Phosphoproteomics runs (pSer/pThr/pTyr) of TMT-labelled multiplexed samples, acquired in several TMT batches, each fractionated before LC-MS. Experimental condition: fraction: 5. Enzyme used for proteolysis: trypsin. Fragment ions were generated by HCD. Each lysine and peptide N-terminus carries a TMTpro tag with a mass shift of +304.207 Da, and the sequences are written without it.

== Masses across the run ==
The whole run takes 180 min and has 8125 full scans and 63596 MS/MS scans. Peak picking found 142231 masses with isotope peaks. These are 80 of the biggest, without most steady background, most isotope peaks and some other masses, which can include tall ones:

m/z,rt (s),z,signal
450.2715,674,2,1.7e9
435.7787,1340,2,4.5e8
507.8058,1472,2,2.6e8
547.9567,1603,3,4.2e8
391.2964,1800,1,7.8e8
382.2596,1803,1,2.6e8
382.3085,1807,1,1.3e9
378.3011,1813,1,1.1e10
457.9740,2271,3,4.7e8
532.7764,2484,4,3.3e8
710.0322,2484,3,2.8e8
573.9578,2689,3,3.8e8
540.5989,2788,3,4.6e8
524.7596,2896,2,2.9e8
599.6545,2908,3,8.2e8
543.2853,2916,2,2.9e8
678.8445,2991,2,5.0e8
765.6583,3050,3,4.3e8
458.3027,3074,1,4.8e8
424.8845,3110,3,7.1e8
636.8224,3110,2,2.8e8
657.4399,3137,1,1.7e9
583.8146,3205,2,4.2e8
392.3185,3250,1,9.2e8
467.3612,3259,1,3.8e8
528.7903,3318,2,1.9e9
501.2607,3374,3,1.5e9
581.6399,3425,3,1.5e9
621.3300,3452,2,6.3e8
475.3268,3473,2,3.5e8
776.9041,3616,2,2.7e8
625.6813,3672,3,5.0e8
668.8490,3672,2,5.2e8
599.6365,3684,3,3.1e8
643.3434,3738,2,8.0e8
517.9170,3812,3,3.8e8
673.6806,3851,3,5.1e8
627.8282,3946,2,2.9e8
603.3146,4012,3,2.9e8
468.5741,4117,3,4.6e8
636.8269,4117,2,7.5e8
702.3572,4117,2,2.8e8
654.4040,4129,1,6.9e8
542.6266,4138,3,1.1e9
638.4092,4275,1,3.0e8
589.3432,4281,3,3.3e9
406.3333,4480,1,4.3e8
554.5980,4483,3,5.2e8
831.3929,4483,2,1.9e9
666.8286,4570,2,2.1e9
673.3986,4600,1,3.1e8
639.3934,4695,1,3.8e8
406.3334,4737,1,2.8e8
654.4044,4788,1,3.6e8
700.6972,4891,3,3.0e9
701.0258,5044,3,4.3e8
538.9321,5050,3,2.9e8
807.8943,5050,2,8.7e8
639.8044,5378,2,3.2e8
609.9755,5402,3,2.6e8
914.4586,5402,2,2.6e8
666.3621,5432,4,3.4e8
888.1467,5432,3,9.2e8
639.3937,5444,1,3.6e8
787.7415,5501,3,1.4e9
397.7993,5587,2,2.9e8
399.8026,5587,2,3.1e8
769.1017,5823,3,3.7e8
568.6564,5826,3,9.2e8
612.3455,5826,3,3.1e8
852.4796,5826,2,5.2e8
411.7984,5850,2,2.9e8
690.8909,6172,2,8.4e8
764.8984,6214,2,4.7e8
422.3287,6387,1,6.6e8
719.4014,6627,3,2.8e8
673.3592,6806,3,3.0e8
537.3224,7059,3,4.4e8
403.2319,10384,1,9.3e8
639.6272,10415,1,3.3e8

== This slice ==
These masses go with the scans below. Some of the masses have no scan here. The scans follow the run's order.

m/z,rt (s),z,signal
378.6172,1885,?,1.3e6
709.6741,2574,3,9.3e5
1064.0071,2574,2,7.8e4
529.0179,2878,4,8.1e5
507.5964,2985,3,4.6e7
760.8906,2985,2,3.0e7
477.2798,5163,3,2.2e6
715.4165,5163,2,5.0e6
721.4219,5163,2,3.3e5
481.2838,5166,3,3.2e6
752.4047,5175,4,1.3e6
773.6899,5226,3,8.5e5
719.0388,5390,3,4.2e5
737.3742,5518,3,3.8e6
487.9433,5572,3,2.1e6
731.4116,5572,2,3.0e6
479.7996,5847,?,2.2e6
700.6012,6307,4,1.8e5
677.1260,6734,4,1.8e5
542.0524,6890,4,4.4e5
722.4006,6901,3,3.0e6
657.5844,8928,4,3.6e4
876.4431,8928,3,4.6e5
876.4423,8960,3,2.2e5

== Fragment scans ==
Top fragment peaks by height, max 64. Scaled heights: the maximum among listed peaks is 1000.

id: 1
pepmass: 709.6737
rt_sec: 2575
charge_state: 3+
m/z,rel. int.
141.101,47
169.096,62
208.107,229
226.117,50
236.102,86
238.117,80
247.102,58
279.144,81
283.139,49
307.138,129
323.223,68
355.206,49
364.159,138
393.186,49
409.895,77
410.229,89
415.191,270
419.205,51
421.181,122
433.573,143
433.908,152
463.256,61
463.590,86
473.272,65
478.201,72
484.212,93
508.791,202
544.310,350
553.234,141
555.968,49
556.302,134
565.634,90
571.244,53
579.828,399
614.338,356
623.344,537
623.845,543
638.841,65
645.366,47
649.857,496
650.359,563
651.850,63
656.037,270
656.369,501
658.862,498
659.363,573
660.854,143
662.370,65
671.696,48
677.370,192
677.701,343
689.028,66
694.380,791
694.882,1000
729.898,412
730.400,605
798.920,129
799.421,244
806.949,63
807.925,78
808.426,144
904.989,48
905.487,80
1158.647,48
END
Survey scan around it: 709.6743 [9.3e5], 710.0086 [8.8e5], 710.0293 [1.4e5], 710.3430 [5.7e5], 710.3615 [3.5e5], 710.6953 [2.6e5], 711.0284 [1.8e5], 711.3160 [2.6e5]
Top hit: RPAASSAAAASAAASS(ph)PAGGGG
Probability: 0.90
Runners-up: RPAASSAAAASAAAS(ph)SPAGGGG, probability 0.10
These differ only in where the modification sits.
Identified fragments for the leading candidate: internal PA-CO (141.101) | internal PA (169.096) | internal PAG (226.117) | y(4) (247.102) | internal PAGG (283.139) | y(6) (415.191) | b(7)++ (473.272) | y(7)-H3PO4 (484.212) | b(8)++ (508.791) | b(9)++ (544.310) | y(8)-H3PO4 (571.244) | b(10)++ (579.828) | b(11)-H2O++ (614.338) | b(11)++ (623.344) | b(11)++ iso1 (623.845) | b(12)-H2O++ (649.857) | b(12)-H2O++ iso1 (650.359) | b(12)++ (658.862) | b(12)++ iso1 (659.363) | b(13)++ (694.380) | b(13)++ iso1 (694.882) | b(14)++ (729.898) | b(14)++ iso1 (730.400) | b(16)-H3PO4++ (807.925) | b(16)-H3PO4++ iso1 (808.426) | b(10) (1158.647)

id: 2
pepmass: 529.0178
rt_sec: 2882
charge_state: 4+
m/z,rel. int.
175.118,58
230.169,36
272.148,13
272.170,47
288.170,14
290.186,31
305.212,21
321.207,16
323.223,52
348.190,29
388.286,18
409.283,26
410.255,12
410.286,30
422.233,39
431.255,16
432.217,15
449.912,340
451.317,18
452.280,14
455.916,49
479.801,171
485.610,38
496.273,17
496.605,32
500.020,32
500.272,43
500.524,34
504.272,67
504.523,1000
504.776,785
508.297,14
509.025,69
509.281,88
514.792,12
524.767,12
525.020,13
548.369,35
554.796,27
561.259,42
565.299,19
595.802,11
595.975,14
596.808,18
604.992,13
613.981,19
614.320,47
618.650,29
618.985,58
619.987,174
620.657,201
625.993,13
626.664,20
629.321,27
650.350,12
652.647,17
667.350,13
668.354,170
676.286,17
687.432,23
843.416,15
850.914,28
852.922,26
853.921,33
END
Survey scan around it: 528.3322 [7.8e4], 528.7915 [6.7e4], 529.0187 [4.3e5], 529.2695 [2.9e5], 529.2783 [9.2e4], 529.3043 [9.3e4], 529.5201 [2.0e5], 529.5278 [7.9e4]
Top hit: FTDT(ph)RKDEQER
Probability: 0.75
Runners-up: FT(ph)DTRKDEQER, probability 0.15
These differ only in where the modification sits.
Identified fragments for the leading candidate: y(1) (175.118) | intact tag (305.212) | y(7)+++ (422.233) | y(3) (432.217) | b(1) (452.280) | parent-H3PO4++++ (504.523) | parent-H3PO4++++ iso1 (504.776) | y(6)++ (554.796) | y(4) (561.259) | b(3) (668.354) | y(5) (676.286)

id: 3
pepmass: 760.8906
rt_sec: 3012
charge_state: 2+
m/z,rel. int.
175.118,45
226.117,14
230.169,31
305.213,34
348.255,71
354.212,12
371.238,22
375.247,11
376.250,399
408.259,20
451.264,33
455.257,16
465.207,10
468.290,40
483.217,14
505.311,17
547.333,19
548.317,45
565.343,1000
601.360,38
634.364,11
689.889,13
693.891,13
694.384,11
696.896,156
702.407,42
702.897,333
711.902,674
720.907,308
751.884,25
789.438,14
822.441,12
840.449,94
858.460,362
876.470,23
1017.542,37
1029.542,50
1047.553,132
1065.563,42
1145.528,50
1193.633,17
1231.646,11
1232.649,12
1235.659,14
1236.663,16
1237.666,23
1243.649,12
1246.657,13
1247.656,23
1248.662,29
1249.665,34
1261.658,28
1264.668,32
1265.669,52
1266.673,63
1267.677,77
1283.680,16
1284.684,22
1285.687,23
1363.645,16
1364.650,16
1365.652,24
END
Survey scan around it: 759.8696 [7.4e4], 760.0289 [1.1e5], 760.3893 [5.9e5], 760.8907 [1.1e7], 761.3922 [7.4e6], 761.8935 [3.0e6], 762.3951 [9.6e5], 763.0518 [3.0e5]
Top hit: APQTSS(ph)PPPVR
Probability: 0.99
Identified fragments: y(1) (175.118) | internal PQ (226.117) | intact tag (305.213) | a(1) (348.255) | y(3)-NH3 (354.212) | y(3) (371.238) | b(1) (376.250) | y(4)-NH3 (451.264) | y(4) (468.290) | y(5)-NH3 (548.317) | y(5) (565.343) | b(3) (601.360) | y(6)-H3PO4 (634.364) | b(4) (702.407) | parent-H3PO4++ (711.902) | parent-H2O++ (751.884) | b(5) (789.438) | y(8)-H3PO4 (822.441) | b(6)-H3PO4 (858.460) | y(10)-H3PO4 (1047.553) | y(10) (1145.528)

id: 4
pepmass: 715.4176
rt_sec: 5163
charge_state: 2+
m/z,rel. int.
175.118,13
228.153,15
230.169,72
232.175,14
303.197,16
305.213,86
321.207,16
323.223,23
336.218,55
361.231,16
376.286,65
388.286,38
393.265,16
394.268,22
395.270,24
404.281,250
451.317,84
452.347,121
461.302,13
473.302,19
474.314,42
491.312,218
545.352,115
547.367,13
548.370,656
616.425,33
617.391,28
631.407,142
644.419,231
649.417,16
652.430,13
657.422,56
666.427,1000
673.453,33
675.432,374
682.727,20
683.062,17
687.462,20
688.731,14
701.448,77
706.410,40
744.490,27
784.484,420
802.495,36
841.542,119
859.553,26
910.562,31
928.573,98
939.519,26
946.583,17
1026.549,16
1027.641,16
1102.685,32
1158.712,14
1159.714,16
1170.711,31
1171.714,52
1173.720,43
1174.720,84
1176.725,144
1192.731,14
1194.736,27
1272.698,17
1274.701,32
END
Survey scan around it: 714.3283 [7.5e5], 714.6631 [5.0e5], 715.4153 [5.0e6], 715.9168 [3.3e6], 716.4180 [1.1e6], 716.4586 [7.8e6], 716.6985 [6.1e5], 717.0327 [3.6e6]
Top hit: VSPLT(ph)PK
Probability: 0.99
Identified fragments: intact tag (305.213) | a(1) (376.286) | b(1) (404.281) | y(1) (451.317) | b(2)-H2O (473.302) | b(2) (491.312) | y(2) (548.370) | y(3)-H3PO4 (631.407) | parent-H3PO4++ (666.427) | a(4) (673.453) | b(4) (701.448) | parent-H2O++ (706.410) | y(4)-H3PO4 (744.490) | b(5)-H3PO4 (784.484) | y(5)-H3PO4 (841.542) | y(6)-H3PO4 (928.573) | y(5) (939.519) | y(6) (1026.549)

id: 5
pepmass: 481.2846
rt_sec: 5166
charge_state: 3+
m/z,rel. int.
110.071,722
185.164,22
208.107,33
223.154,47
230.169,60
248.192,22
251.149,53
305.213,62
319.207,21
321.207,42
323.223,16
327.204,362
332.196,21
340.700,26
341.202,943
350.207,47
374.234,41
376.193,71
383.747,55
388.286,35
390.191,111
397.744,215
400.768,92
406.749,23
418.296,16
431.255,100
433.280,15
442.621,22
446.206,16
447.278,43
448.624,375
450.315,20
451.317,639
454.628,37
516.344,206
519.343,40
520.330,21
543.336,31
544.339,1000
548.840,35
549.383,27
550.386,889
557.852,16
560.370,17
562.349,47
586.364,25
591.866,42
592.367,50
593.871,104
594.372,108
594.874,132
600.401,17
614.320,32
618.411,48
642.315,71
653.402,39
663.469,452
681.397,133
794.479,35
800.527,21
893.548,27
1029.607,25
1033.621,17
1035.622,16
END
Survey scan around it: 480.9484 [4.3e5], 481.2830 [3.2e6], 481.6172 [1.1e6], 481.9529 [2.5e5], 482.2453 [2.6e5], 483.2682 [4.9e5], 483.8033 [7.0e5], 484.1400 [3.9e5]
Top hit: S(ph)GLHLVK
Probability: 0.98
Identified fragments: H immonium (110.071) | internal LH-CO (223.154) | internal LH (251.149) | intact tag (305.213) | b(4)-H3PO4++ (341.202) | b(4)++ (390.191) | b(5)-H3PO4++ (397.744) | y(4)++ (400.768) | b(2)-H3PO4 (431.255) | b(6)-H3PO4++ (447.278) | parent-H3PO4+++ (448.624) | y(1) (451.317) | b(3)-H3PO4 (544.339) | y(2) (550.386) | a(3) (614.320) | b(3) (642.315) | y(3) (663.469) | b(4)-H3PO4 (681.397) | b(5)-H3PO4 (794.479) | y(4) (800.527) | b(6)-H3PO4 (893.548)

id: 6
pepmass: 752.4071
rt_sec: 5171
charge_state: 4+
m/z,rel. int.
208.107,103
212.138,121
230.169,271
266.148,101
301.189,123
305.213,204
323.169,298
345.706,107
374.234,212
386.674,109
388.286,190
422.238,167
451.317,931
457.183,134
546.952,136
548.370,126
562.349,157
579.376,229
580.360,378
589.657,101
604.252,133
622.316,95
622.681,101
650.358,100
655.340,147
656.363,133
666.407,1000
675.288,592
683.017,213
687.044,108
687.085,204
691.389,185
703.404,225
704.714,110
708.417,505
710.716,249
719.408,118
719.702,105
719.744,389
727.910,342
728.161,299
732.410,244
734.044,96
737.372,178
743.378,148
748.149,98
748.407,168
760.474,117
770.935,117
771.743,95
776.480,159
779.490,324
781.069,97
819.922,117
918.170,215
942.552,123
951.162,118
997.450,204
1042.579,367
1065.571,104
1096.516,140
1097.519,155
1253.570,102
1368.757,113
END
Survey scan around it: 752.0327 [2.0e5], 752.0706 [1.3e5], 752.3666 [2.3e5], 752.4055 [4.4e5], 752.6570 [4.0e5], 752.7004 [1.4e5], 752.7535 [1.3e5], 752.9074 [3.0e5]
Top hit: RAS(ph)YNETKPEVTYISQK
Probability: 0.90
Identified fragments: b(3)-H3PO4++ (301.189) | intact tag (305.213) | y(1) (451.317) | b(8)+++ (546.952) | y(2)-NH3 (562.349) | y(2) (579.376) | b(10)+++ (622.316) | b(11)+++ (655.340) | y(3) (666.407) | parent-H3PO4++++ (727.910) | parent-H3PO4++++ iso1 (728.161) | b(13)+++ (743.378) | parent-NH3++++ (748.149) | parent-NH3++++ iso1 (748.407) | b(8)-H3PO4++ (770.935) | y(4) (779.490) | b(14)+++ (781.069) | b(8)++ (819.922) | y(5) (942.552) | b(13)-H3PO4++ (1065.571) | y(9) (1368.757)

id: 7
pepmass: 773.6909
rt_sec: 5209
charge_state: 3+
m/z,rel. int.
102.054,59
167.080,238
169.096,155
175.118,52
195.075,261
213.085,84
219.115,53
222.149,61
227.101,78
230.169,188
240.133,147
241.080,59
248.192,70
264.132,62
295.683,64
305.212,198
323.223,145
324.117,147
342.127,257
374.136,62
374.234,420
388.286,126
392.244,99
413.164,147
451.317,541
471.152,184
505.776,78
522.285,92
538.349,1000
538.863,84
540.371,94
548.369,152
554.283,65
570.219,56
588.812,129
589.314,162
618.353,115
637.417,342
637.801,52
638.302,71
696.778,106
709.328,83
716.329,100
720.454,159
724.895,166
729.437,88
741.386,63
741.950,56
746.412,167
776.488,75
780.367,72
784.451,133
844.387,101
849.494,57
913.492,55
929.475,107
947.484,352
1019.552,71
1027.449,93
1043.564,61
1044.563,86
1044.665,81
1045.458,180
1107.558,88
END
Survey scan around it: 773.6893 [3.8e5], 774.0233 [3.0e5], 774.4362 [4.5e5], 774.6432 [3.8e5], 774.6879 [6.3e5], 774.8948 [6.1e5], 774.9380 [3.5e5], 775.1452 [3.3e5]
Top hit: S(ph)PFQSNPS(ph)PEM(ox)VSK
Probability: 0.90
Identified fragments: E immonium (102.054) | intact tag (305.212) | internal PEM(ox) (374.136) | y(1) (451.317) | y(6)++ (505.776) | y(2) (538.349) | y(8)-H3PO4++ (588.812) | y(8)-H3PO4++ iso1 (589.314) | b(3)-H3PO4 (618.353) | y(3) (637.417) | y(8)++ (637.801) | y(8)++ iso1 (638.302) | b(3) (716.329) | y(4)-CH4SO (720.454) | b(4)-H3PO4 (746.412) | y(4) (784.451) | b(4) (844.387) | y(5)-CH4SO (849.494) | y(5) (913.492) | b(6)-H3PO4 (947.484) | b(6)-H2O (1027.449) | b(6) (1045.458)

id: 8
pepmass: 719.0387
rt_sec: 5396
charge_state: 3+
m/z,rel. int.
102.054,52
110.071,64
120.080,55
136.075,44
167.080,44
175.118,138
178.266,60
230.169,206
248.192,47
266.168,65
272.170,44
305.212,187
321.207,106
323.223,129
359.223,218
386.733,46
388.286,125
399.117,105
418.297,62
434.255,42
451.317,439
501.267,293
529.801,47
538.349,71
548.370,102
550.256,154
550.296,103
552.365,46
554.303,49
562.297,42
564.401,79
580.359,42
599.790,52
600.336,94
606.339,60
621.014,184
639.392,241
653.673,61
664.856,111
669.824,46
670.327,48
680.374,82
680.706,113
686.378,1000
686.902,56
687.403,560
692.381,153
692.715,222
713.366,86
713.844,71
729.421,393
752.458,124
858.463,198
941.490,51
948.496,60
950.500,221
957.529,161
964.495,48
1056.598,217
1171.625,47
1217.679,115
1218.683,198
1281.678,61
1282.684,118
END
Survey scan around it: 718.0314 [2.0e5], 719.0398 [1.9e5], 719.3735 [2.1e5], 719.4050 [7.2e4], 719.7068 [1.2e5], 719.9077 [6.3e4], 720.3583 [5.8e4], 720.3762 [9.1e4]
Top hit: RIS(ph)ENDVVEPSSVALR
Probability: 0.80
Identified fragments: E immonium (102.054) | y(1) (175.118) | intact tag (305.212) | b(4)-H3PO4++ (386.733) | b(6)-H3PO4++ (501.267) | b(6)++ (550.256) | b(7)++ (599.790) | b(8)-H3PO4++ (600.336) | b(9)-H3PO4++ (664.856) | parent-H3PO4+++ (686.378) | parent-NH3+++ (713.366) | b(9)++ (713.844) | y(7) (729.421) | y(8) (858.463) | y(9) (957.529) | y(10) (1056.598) | y(11) (1171.625)

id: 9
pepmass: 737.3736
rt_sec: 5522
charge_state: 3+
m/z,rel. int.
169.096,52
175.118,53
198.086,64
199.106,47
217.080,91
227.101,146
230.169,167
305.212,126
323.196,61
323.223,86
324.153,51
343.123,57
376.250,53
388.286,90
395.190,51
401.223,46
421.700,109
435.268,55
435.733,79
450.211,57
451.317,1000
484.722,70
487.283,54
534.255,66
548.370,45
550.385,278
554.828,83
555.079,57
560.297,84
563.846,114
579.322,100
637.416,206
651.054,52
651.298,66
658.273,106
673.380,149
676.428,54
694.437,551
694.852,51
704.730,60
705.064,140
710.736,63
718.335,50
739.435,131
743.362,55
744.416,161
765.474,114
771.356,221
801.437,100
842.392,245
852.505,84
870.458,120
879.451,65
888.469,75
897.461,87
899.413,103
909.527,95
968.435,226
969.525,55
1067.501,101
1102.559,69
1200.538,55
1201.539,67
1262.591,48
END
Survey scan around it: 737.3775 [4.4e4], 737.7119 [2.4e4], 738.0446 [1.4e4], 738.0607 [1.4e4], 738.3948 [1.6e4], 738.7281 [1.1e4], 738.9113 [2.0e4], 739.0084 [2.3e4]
Top hit: AS(ph)DLAGSVDTGSAGSVK
Probability: 0.98
Identified fragments: internal DT (217.080) | intact tag (305.212) | b(1) (376.250) | y(1) (451.317) | y(2) (550.385) | b(3)-H3PO4 (560.297) | y(3) (637.416) | b(3) (658.273) | b(4)-H3PO4 (673.380) | y(4)-H2O (676.428) | y(4) (694.437) | a(4) (743.362) | b(5)-H3PO4 (744.416) | y(5) (765.474) | b(4) (771.356) | b(6)-H3PO4 (801.437) | b(5) (842.392) | y(6) (852.505) | b(7)-H3PO4 (888.469) | b(6) (899.413) | y(7) (909.527) | b(7)-H2O (968.435) | b(8)-H2O (1067.501) | b(9)-H3PO4 (1102.559) | b(9) (1200.538) | b(9) iso1 (1201.539)

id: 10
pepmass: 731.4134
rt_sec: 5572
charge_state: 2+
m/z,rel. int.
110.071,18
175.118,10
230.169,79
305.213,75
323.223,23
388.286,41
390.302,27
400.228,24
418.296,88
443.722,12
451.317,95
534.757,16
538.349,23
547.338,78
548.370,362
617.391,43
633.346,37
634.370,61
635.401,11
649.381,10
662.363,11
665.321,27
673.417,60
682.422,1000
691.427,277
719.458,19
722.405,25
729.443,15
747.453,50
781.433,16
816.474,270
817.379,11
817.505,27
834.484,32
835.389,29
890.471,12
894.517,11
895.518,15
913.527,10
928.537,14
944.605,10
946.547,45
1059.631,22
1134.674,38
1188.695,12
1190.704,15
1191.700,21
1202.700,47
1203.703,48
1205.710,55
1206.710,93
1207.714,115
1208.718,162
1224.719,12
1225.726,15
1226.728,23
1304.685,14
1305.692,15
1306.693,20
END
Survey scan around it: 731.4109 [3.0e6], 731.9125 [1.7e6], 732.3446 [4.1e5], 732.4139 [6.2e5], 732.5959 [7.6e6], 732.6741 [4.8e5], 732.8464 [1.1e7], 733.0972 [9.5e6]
Top hit: LESLS(ph)PK
Probability: 0.98
Identified fragments: intact tag (305.213) | a(1) (390.302) | b(1) (418.296) | y(1) (451.317) | b(2) (547.338) | y(2) (548.370) | y(3)-H3PO4 (617.391) | b(3) (634.370) | parent-H3PO4++ (682.422) | a(4) (719.458) | parent-H2O++ (722.405) | b(4)-H2O (729.443) | b(4) (747.453) | b(5)-H3PO4 (816.474) | y(5)-H3PO4 (817.505) | b(6)-H3PO4 (913.527) | y(6)-H3PO4 (946.547)

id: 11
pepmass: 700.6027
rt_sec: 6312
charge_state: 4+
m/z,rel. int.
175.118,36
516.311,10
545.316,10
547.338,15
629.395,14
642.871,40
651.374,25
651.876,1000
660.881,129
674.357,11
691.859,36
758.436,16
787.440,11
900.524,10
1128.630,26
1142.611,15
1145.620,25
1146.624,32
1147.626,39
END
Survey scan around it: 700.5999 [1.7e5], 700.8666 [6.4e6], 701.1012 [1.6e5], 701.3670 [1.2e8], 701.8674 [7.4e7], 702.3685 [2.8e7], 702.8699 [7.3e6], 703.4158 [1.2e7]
Top hit: none found

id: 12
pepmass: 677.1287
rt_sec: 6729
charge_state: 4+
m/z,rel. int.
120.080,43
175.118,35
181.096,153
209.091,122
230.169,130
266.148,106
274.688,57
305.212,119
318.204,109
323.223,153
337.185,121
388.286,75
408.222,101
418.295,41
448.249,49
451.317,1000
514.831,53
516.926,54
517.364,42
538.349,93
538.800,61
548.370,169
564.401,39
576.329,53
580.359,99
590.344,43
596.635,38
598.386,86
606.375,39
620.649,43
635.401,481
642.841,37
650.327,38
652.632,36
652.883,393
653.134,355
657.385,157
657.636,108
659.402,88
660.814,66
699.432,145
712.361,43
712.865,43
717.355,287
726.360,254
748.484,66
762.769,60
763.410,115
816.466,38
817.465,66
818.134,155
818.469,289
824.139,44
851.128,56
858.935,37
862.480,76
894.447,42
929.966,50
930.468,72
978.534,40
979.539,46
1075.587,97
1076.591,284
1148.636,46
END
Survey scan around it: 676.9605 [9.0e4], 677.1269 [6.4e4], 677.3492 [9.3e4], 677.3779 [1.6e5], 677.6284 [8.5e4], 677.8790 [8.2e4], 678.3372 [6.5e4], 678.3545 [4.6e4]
Top hit: ERSPAAS(ph)APSLPPAAAVLPSK
Probability: 0.35
Runners-up: ERSPAASAPS(ph)LPPAAAVLPSK, probability 0.20; ERS(ph)PAASAPSLPPAAAVLPSK, probability 0.15
These differ only in where the modification sits.
Identified fragments for the leading candidate: internal PPA (266.148) | intact tag (305.212) | y(3)++ (318.204) | internal PPAA (337.185) | internal PPAAA (408.222) | y(1) (451.317) | y(2) (538.349) | y(3) (635.401) | parent-H3PO4++++ (652.632) | b(10)-H2O++ (660.814) | b(11)-H2O++ (717.355) | b(11)++ (726.360) | y(4) (748.484) | b(14)++ (858.935) | b(15)++ (894.447) | b(16)++ (929.966) | b(16)++ iso1 (930.468)

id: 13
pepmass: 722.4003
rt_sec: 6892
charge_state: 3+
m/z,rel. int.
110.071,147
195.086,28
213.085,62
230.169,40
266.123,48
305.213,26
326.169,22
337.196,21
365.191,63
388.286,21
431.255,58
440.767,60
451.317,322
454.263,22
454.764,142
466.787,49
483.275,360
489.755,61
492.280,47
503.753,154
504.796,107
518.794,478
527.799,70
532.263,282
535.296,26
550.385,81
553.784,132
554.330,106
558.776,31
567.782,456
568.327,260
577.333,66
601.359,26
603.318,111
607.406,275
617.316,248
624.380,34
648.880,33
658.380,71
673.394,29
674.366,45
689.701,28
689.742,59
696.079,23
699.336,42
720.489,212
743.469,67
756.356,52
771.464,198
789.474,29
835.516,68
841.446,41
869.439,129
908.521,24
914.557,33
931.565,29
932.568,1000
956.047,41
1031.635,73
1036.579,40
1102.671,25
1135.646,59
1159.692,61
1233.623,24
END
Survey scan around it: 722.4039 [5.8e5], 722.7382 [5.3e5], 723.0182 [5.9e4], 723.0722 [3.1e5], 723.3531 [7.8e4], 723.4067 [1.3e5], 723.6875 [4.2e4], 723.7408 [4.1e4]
Top hit: GS(ph)GLGLHGAVPDIGVK
Probability: 0.90
Identified fragments: H immonium (110.071) | internal HG (195.086) | internal PD (213.085) | internal HGA (266.123) | intact tag (305.213) | internal PDI (326.169) | internal GLHG (365.191) | b(2)-H3PO4 (431.255) | y(1) (451.317) | b(7)-H3PO4++ (454.764) | y(6)++ (466.787) | b(8)-H3PO4++ (483.275) | b(7)++ (503.753) | b(9)-H3PO4++ (518.794) | b(8)++ (532.263) | y(2) (550.385) | b(9)-H2O++ (558.776) | b(9)++ (567.782) | b(10)-H3PO4++ (568.327) | b(4)-H3PO4 (601.359) | y(3) (607.406) | b(10)++ (617.316) | y(10)++ (648.880) | b(5)-H3PO4 (658.380) | b(12)-H3PO4++ (674.366) | parent-H3PO4+++ (689.742) | b(4) (699.336) | y(4) (720.489) | b(5) (756.356) | b(6)-H3PO4 (771.464) | y(5) (835.516) | a(6) (841.446) | b(6) (869.439) | b(7)-H3PO4 (908.521) | y(6)-H2O (914.557) | y(6) (932.568) | y(7) (1031.635) | b(9)-H3PO4 (1036.579) | y(8) (1102.671) | b(10)-H3PO4 (1135.646) | y(9) (1159.692) | b(10) (1233.623)

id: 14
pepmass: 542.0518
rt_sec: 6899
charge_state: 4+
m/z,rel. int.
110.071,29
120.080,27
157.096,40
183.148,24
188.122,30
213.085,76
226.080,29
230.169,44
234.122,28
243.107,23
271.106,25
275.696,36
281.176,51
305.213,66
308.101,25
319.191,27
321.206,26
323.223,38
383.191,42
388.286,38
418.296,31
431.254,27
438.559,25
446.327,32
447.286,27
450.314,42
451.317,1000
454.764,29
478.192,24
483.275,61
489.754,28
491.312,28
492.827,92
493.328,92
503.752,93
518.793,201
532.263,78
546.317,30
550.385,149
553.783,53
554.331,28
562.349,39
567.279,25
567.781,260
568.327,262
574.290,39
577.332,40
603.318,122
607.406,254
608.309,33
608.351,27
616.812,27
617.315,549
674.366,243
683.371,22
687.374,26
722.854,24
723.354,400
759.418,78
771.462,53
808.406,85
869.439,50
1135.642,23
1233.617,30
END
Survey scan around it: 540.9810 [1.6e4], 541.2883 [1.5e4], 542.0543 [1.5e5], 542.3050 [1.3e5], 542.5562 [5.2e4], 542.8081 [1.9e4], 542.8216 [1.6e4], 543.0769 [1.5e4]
Same neutral mass as scan 13, in a different charge state and at about the same time. Shared peaks include that scan's b(7)++, b(8)++, b(9)++, b(10), b(10)++, y(1), y(2) and y(3).
Top hit: GS(ph)GLGLHGAVPDIGVK
Probability: 0.80
Identified fragments: H immonium (110.071) | internal GV (157.096) | internal PD (213.085) | y(2)++ (275.696) | intact tag (305.213) | internal AVPD (383.191) | b(2)-H3PO4 (431.254) | y(1) (451.317) | b(7)-H3PO4++ (454.764) | b(8)-H3PO4++ (483.275) | b(7)++ (503.752) | b(9)-H3PO4++ (518.793) | b(8)++ (532.263) | y(2) (550.385) | b(9)++ (567.781) | b(10)-H3PO4++ (568.327) | y(3) (607.406) | b(10)-H2O++ (608.309) | b(10)++ (617.315) | b(12)-H3PO4++ (674.366) | b(12)++ (723.354) | b(14)-H3PO4++ (759.418) | b(6)-H3PO4 (771.462) | b(14)++ (808.406) | b(6) (869.439) | b(10)-H3PO4 (1135.642) | b(10) (1233.617)

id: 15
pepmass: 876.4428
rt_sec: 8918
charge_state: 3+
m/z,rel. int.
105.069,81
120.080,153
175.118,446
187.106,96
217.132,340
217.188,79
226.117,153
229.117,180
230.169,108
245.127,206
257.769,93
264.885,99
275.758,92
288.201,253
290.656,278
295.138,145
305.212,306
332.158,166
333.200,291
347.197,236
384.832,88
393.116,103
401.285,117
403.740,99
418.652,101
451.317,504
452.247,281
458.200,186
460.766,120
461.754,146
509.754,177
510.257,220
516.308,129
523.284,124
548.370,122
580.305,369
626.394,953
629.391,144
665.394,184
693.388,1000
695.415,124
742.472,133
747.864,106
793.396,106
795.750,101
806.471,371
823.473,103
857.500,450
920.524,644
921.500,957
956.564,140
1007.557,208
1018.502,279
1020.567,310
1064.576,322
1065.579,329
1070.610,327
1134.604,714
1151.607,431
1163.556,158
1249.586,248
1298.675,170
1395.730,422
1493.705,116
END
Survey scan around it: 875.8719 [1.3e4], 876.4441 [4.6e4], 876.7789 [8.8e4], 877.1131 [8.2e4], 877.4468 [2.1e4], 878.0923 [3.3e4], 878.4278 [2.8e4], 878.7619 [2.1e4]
Top hit: M(ox)AGILDVNPFSGSPQS(ph)PQLIR
Probability: 0.99
Identified fragments: F immonium (120.080) | y(1) (175.118) | internal PF-CO (217.132) | internal PQ (226.117) | internal LD (229.117) | internal PF (245.127) | y(2) (288.201) | intact tag (305.212) | internal PFS (332.158) | internal PQS(ph) (393.116) | y(3) (401.285) | b(1) (452.247) | y(8)-H3PO4++ (460.766) | y(8)++ (509.754) | y(8)++ iso1 (510.257) | b(3)-CH4SO (516.308) | b(2) (523.284) | b(3) (580.305) | y(5) (626.394) | b(4)-CH4SO (629.391) | a(4) (665.394) | b(4) (693.388) | y(6)-H3PO4 (695.415) | b(5)-CH4SO (742.472) | y(6) (793.396) | b(5) (806.471) | y(7)-H3PO4 (823.473) | b(6)-CH4SO (857.500) | y(8)-H3PO4 (920.524) | b(6) (921.500) | b(7)-CH4SO (956.564) | y(9)-H3PO4 (1007.557) | y(8) (1018.502) | b(7) (1020.567) | y(10)-H3PO4 (1064.576) | y(10)-H3PO4 iso1 (1065.579) | b(8)-CH4SO (1070.610) | b(8) (1134.604) | y(11)-H3PO4 (1151.607) | y(11) (1249.586) | y(12)-H3PO4 (1298.675) | y(13)-H3PO4 (1395.730) | y(13) (1493.705)

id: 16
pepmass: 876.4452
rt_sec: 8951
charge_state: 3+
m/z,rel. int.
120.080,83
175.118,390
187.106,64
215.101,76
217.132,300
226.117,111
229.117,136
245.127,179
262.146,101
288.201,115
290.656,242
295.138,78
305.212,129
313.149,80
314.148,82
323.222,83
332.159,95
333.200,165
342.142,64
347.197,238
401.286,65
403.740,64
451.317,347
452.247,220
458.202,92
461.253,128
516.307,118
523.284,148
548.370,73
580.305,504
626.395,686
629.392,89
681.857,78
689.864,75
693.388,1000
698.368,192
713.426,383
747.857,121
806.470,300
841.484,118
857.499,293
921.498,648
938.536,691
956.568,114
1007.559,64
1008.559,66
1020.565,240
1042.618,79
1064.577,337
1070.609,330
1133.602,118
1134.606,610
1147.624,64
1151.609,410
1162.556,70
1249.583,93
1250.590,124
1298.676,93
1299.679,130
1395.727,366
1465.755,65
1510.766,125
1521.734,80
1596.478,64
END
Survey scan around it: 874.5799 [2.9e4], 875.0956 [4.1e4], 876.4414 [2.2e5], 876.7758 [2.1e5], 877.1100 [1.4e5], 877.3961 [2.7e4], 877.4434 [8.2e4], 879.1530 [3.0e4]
The same precursor as scan 15. A modification may sit on another residue here, which would move the fragments between the two sites. The peaks in common include that scan's b(6), b(7), b(8), y(1), y(2), y(3), y(5) and y(11).
Top hit: M(ox)AGILDVNPFSGS(ph)PQSPQLIR
Probability: 0.99
Identified fragments: F immonium (120.080) | y(1) (175.118) | internal DV-CO (187.106) | internal DV (215.101) | internal PF-CO (217.132) | internal PQ (226.117) | internal LD (229.117) | internal PF (245.127) | y(2) (288.201) | internal PQS-H2O (295.138) | intact tag (305.212) | internal PQS (313.149) | internal PFS-H2O (314.148) | internal PFS (332.159) | y(3) (401.286) | b(1) (452.247) | b(3)-CH4SO (516.307) | b(2) (523.284) | b(3) (580.305) | y(5) (626.395) | b(4)-CH4SO (629.392) | b(4) (693.388) | y(13)-H3PO4++ (698.368) | y(6) (713.426) | b(5) (806.470) | y(7) (841.484) | b(6)-CH4SO (857.499) | b(6) (921.498) | y(8) (938.536) | b(7)-CH4SO (956.568) | y(9)-H3PO4 (1007.559) | y(9)-H3PO4 iso1 (1008.559) | b(7) (1020.565) | y(10)-H3PO4 (1064.577) | b(8)-CH4SO (1070.609) | b(8) (1134.606) | y(11)-H3PO4 (1151.609) | y(10) (1162.556) | y(11) (1249.583) | y(11) iso1 (1250.590) | y(12)-H3PO4 (1298.676) | y(12)-H3PO4 iso1 (1299.679) | y(13)-H3PO4 (1395.727) | b(11) (1465.755)

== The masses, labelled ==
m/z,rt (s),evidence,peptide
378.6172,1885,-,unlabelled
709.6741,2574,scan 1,RPAASSAAAASAAASS(ph)PAGGGG (site uncertain)
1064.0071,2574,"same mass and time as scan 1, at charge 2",RPAASSAAAASAAASS(ph)PAGGGG (site uncertain)
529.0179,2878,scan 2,FTDT(ph)RKDEQER (site uncertain)
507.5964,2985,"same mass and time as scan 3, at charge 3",APQTSS(ph)PPPVR
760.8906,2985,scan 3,APQTSS(ph)PPPVR
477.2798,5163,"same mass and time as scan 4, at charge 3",VSPLT(ph)PK
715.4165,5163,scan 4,VSPLT(ph)PK
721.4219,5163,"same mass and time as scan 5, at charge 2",S(ph)GLHLVK
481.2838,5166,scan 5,S(ph)GLHLVK
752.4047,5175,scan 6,RAS(ph)YNETKPEVTYISQK
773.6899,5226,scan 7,S(ph)PFQSNPS(ph)PEM(ox)VSK
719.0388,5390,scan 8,RIS(ph)ENDVVEPSSVALR (uncertain)
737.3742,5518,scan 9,AS(ph)DLAGSVDTGSAGSVK
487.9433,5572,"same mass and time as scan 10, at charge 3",LESLS(ph)PK
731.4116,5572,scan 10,LESLS(ph)PK
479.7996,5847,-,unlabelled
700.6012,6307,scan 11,unlabelled
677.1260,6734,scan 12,ERSPAAS(ph)APSLPPAAAVLPSK (only a guess)
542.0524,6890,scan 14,GS(ph)GLGLHGAVPDIGVK (uncertain)
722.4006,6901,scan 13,GS(ph)GLGLHGAVPDIGVK
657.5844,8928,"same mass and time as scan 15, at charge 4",M(ox)AGILDVNPFSGSPQS(ph)PQLIR
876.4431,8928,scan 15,M(ox)AGILDVNPFSGSPQS(ph)PQLIR
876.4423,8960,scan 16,M(ox)AGILDVNPFSGS(ph)PQSPQLIR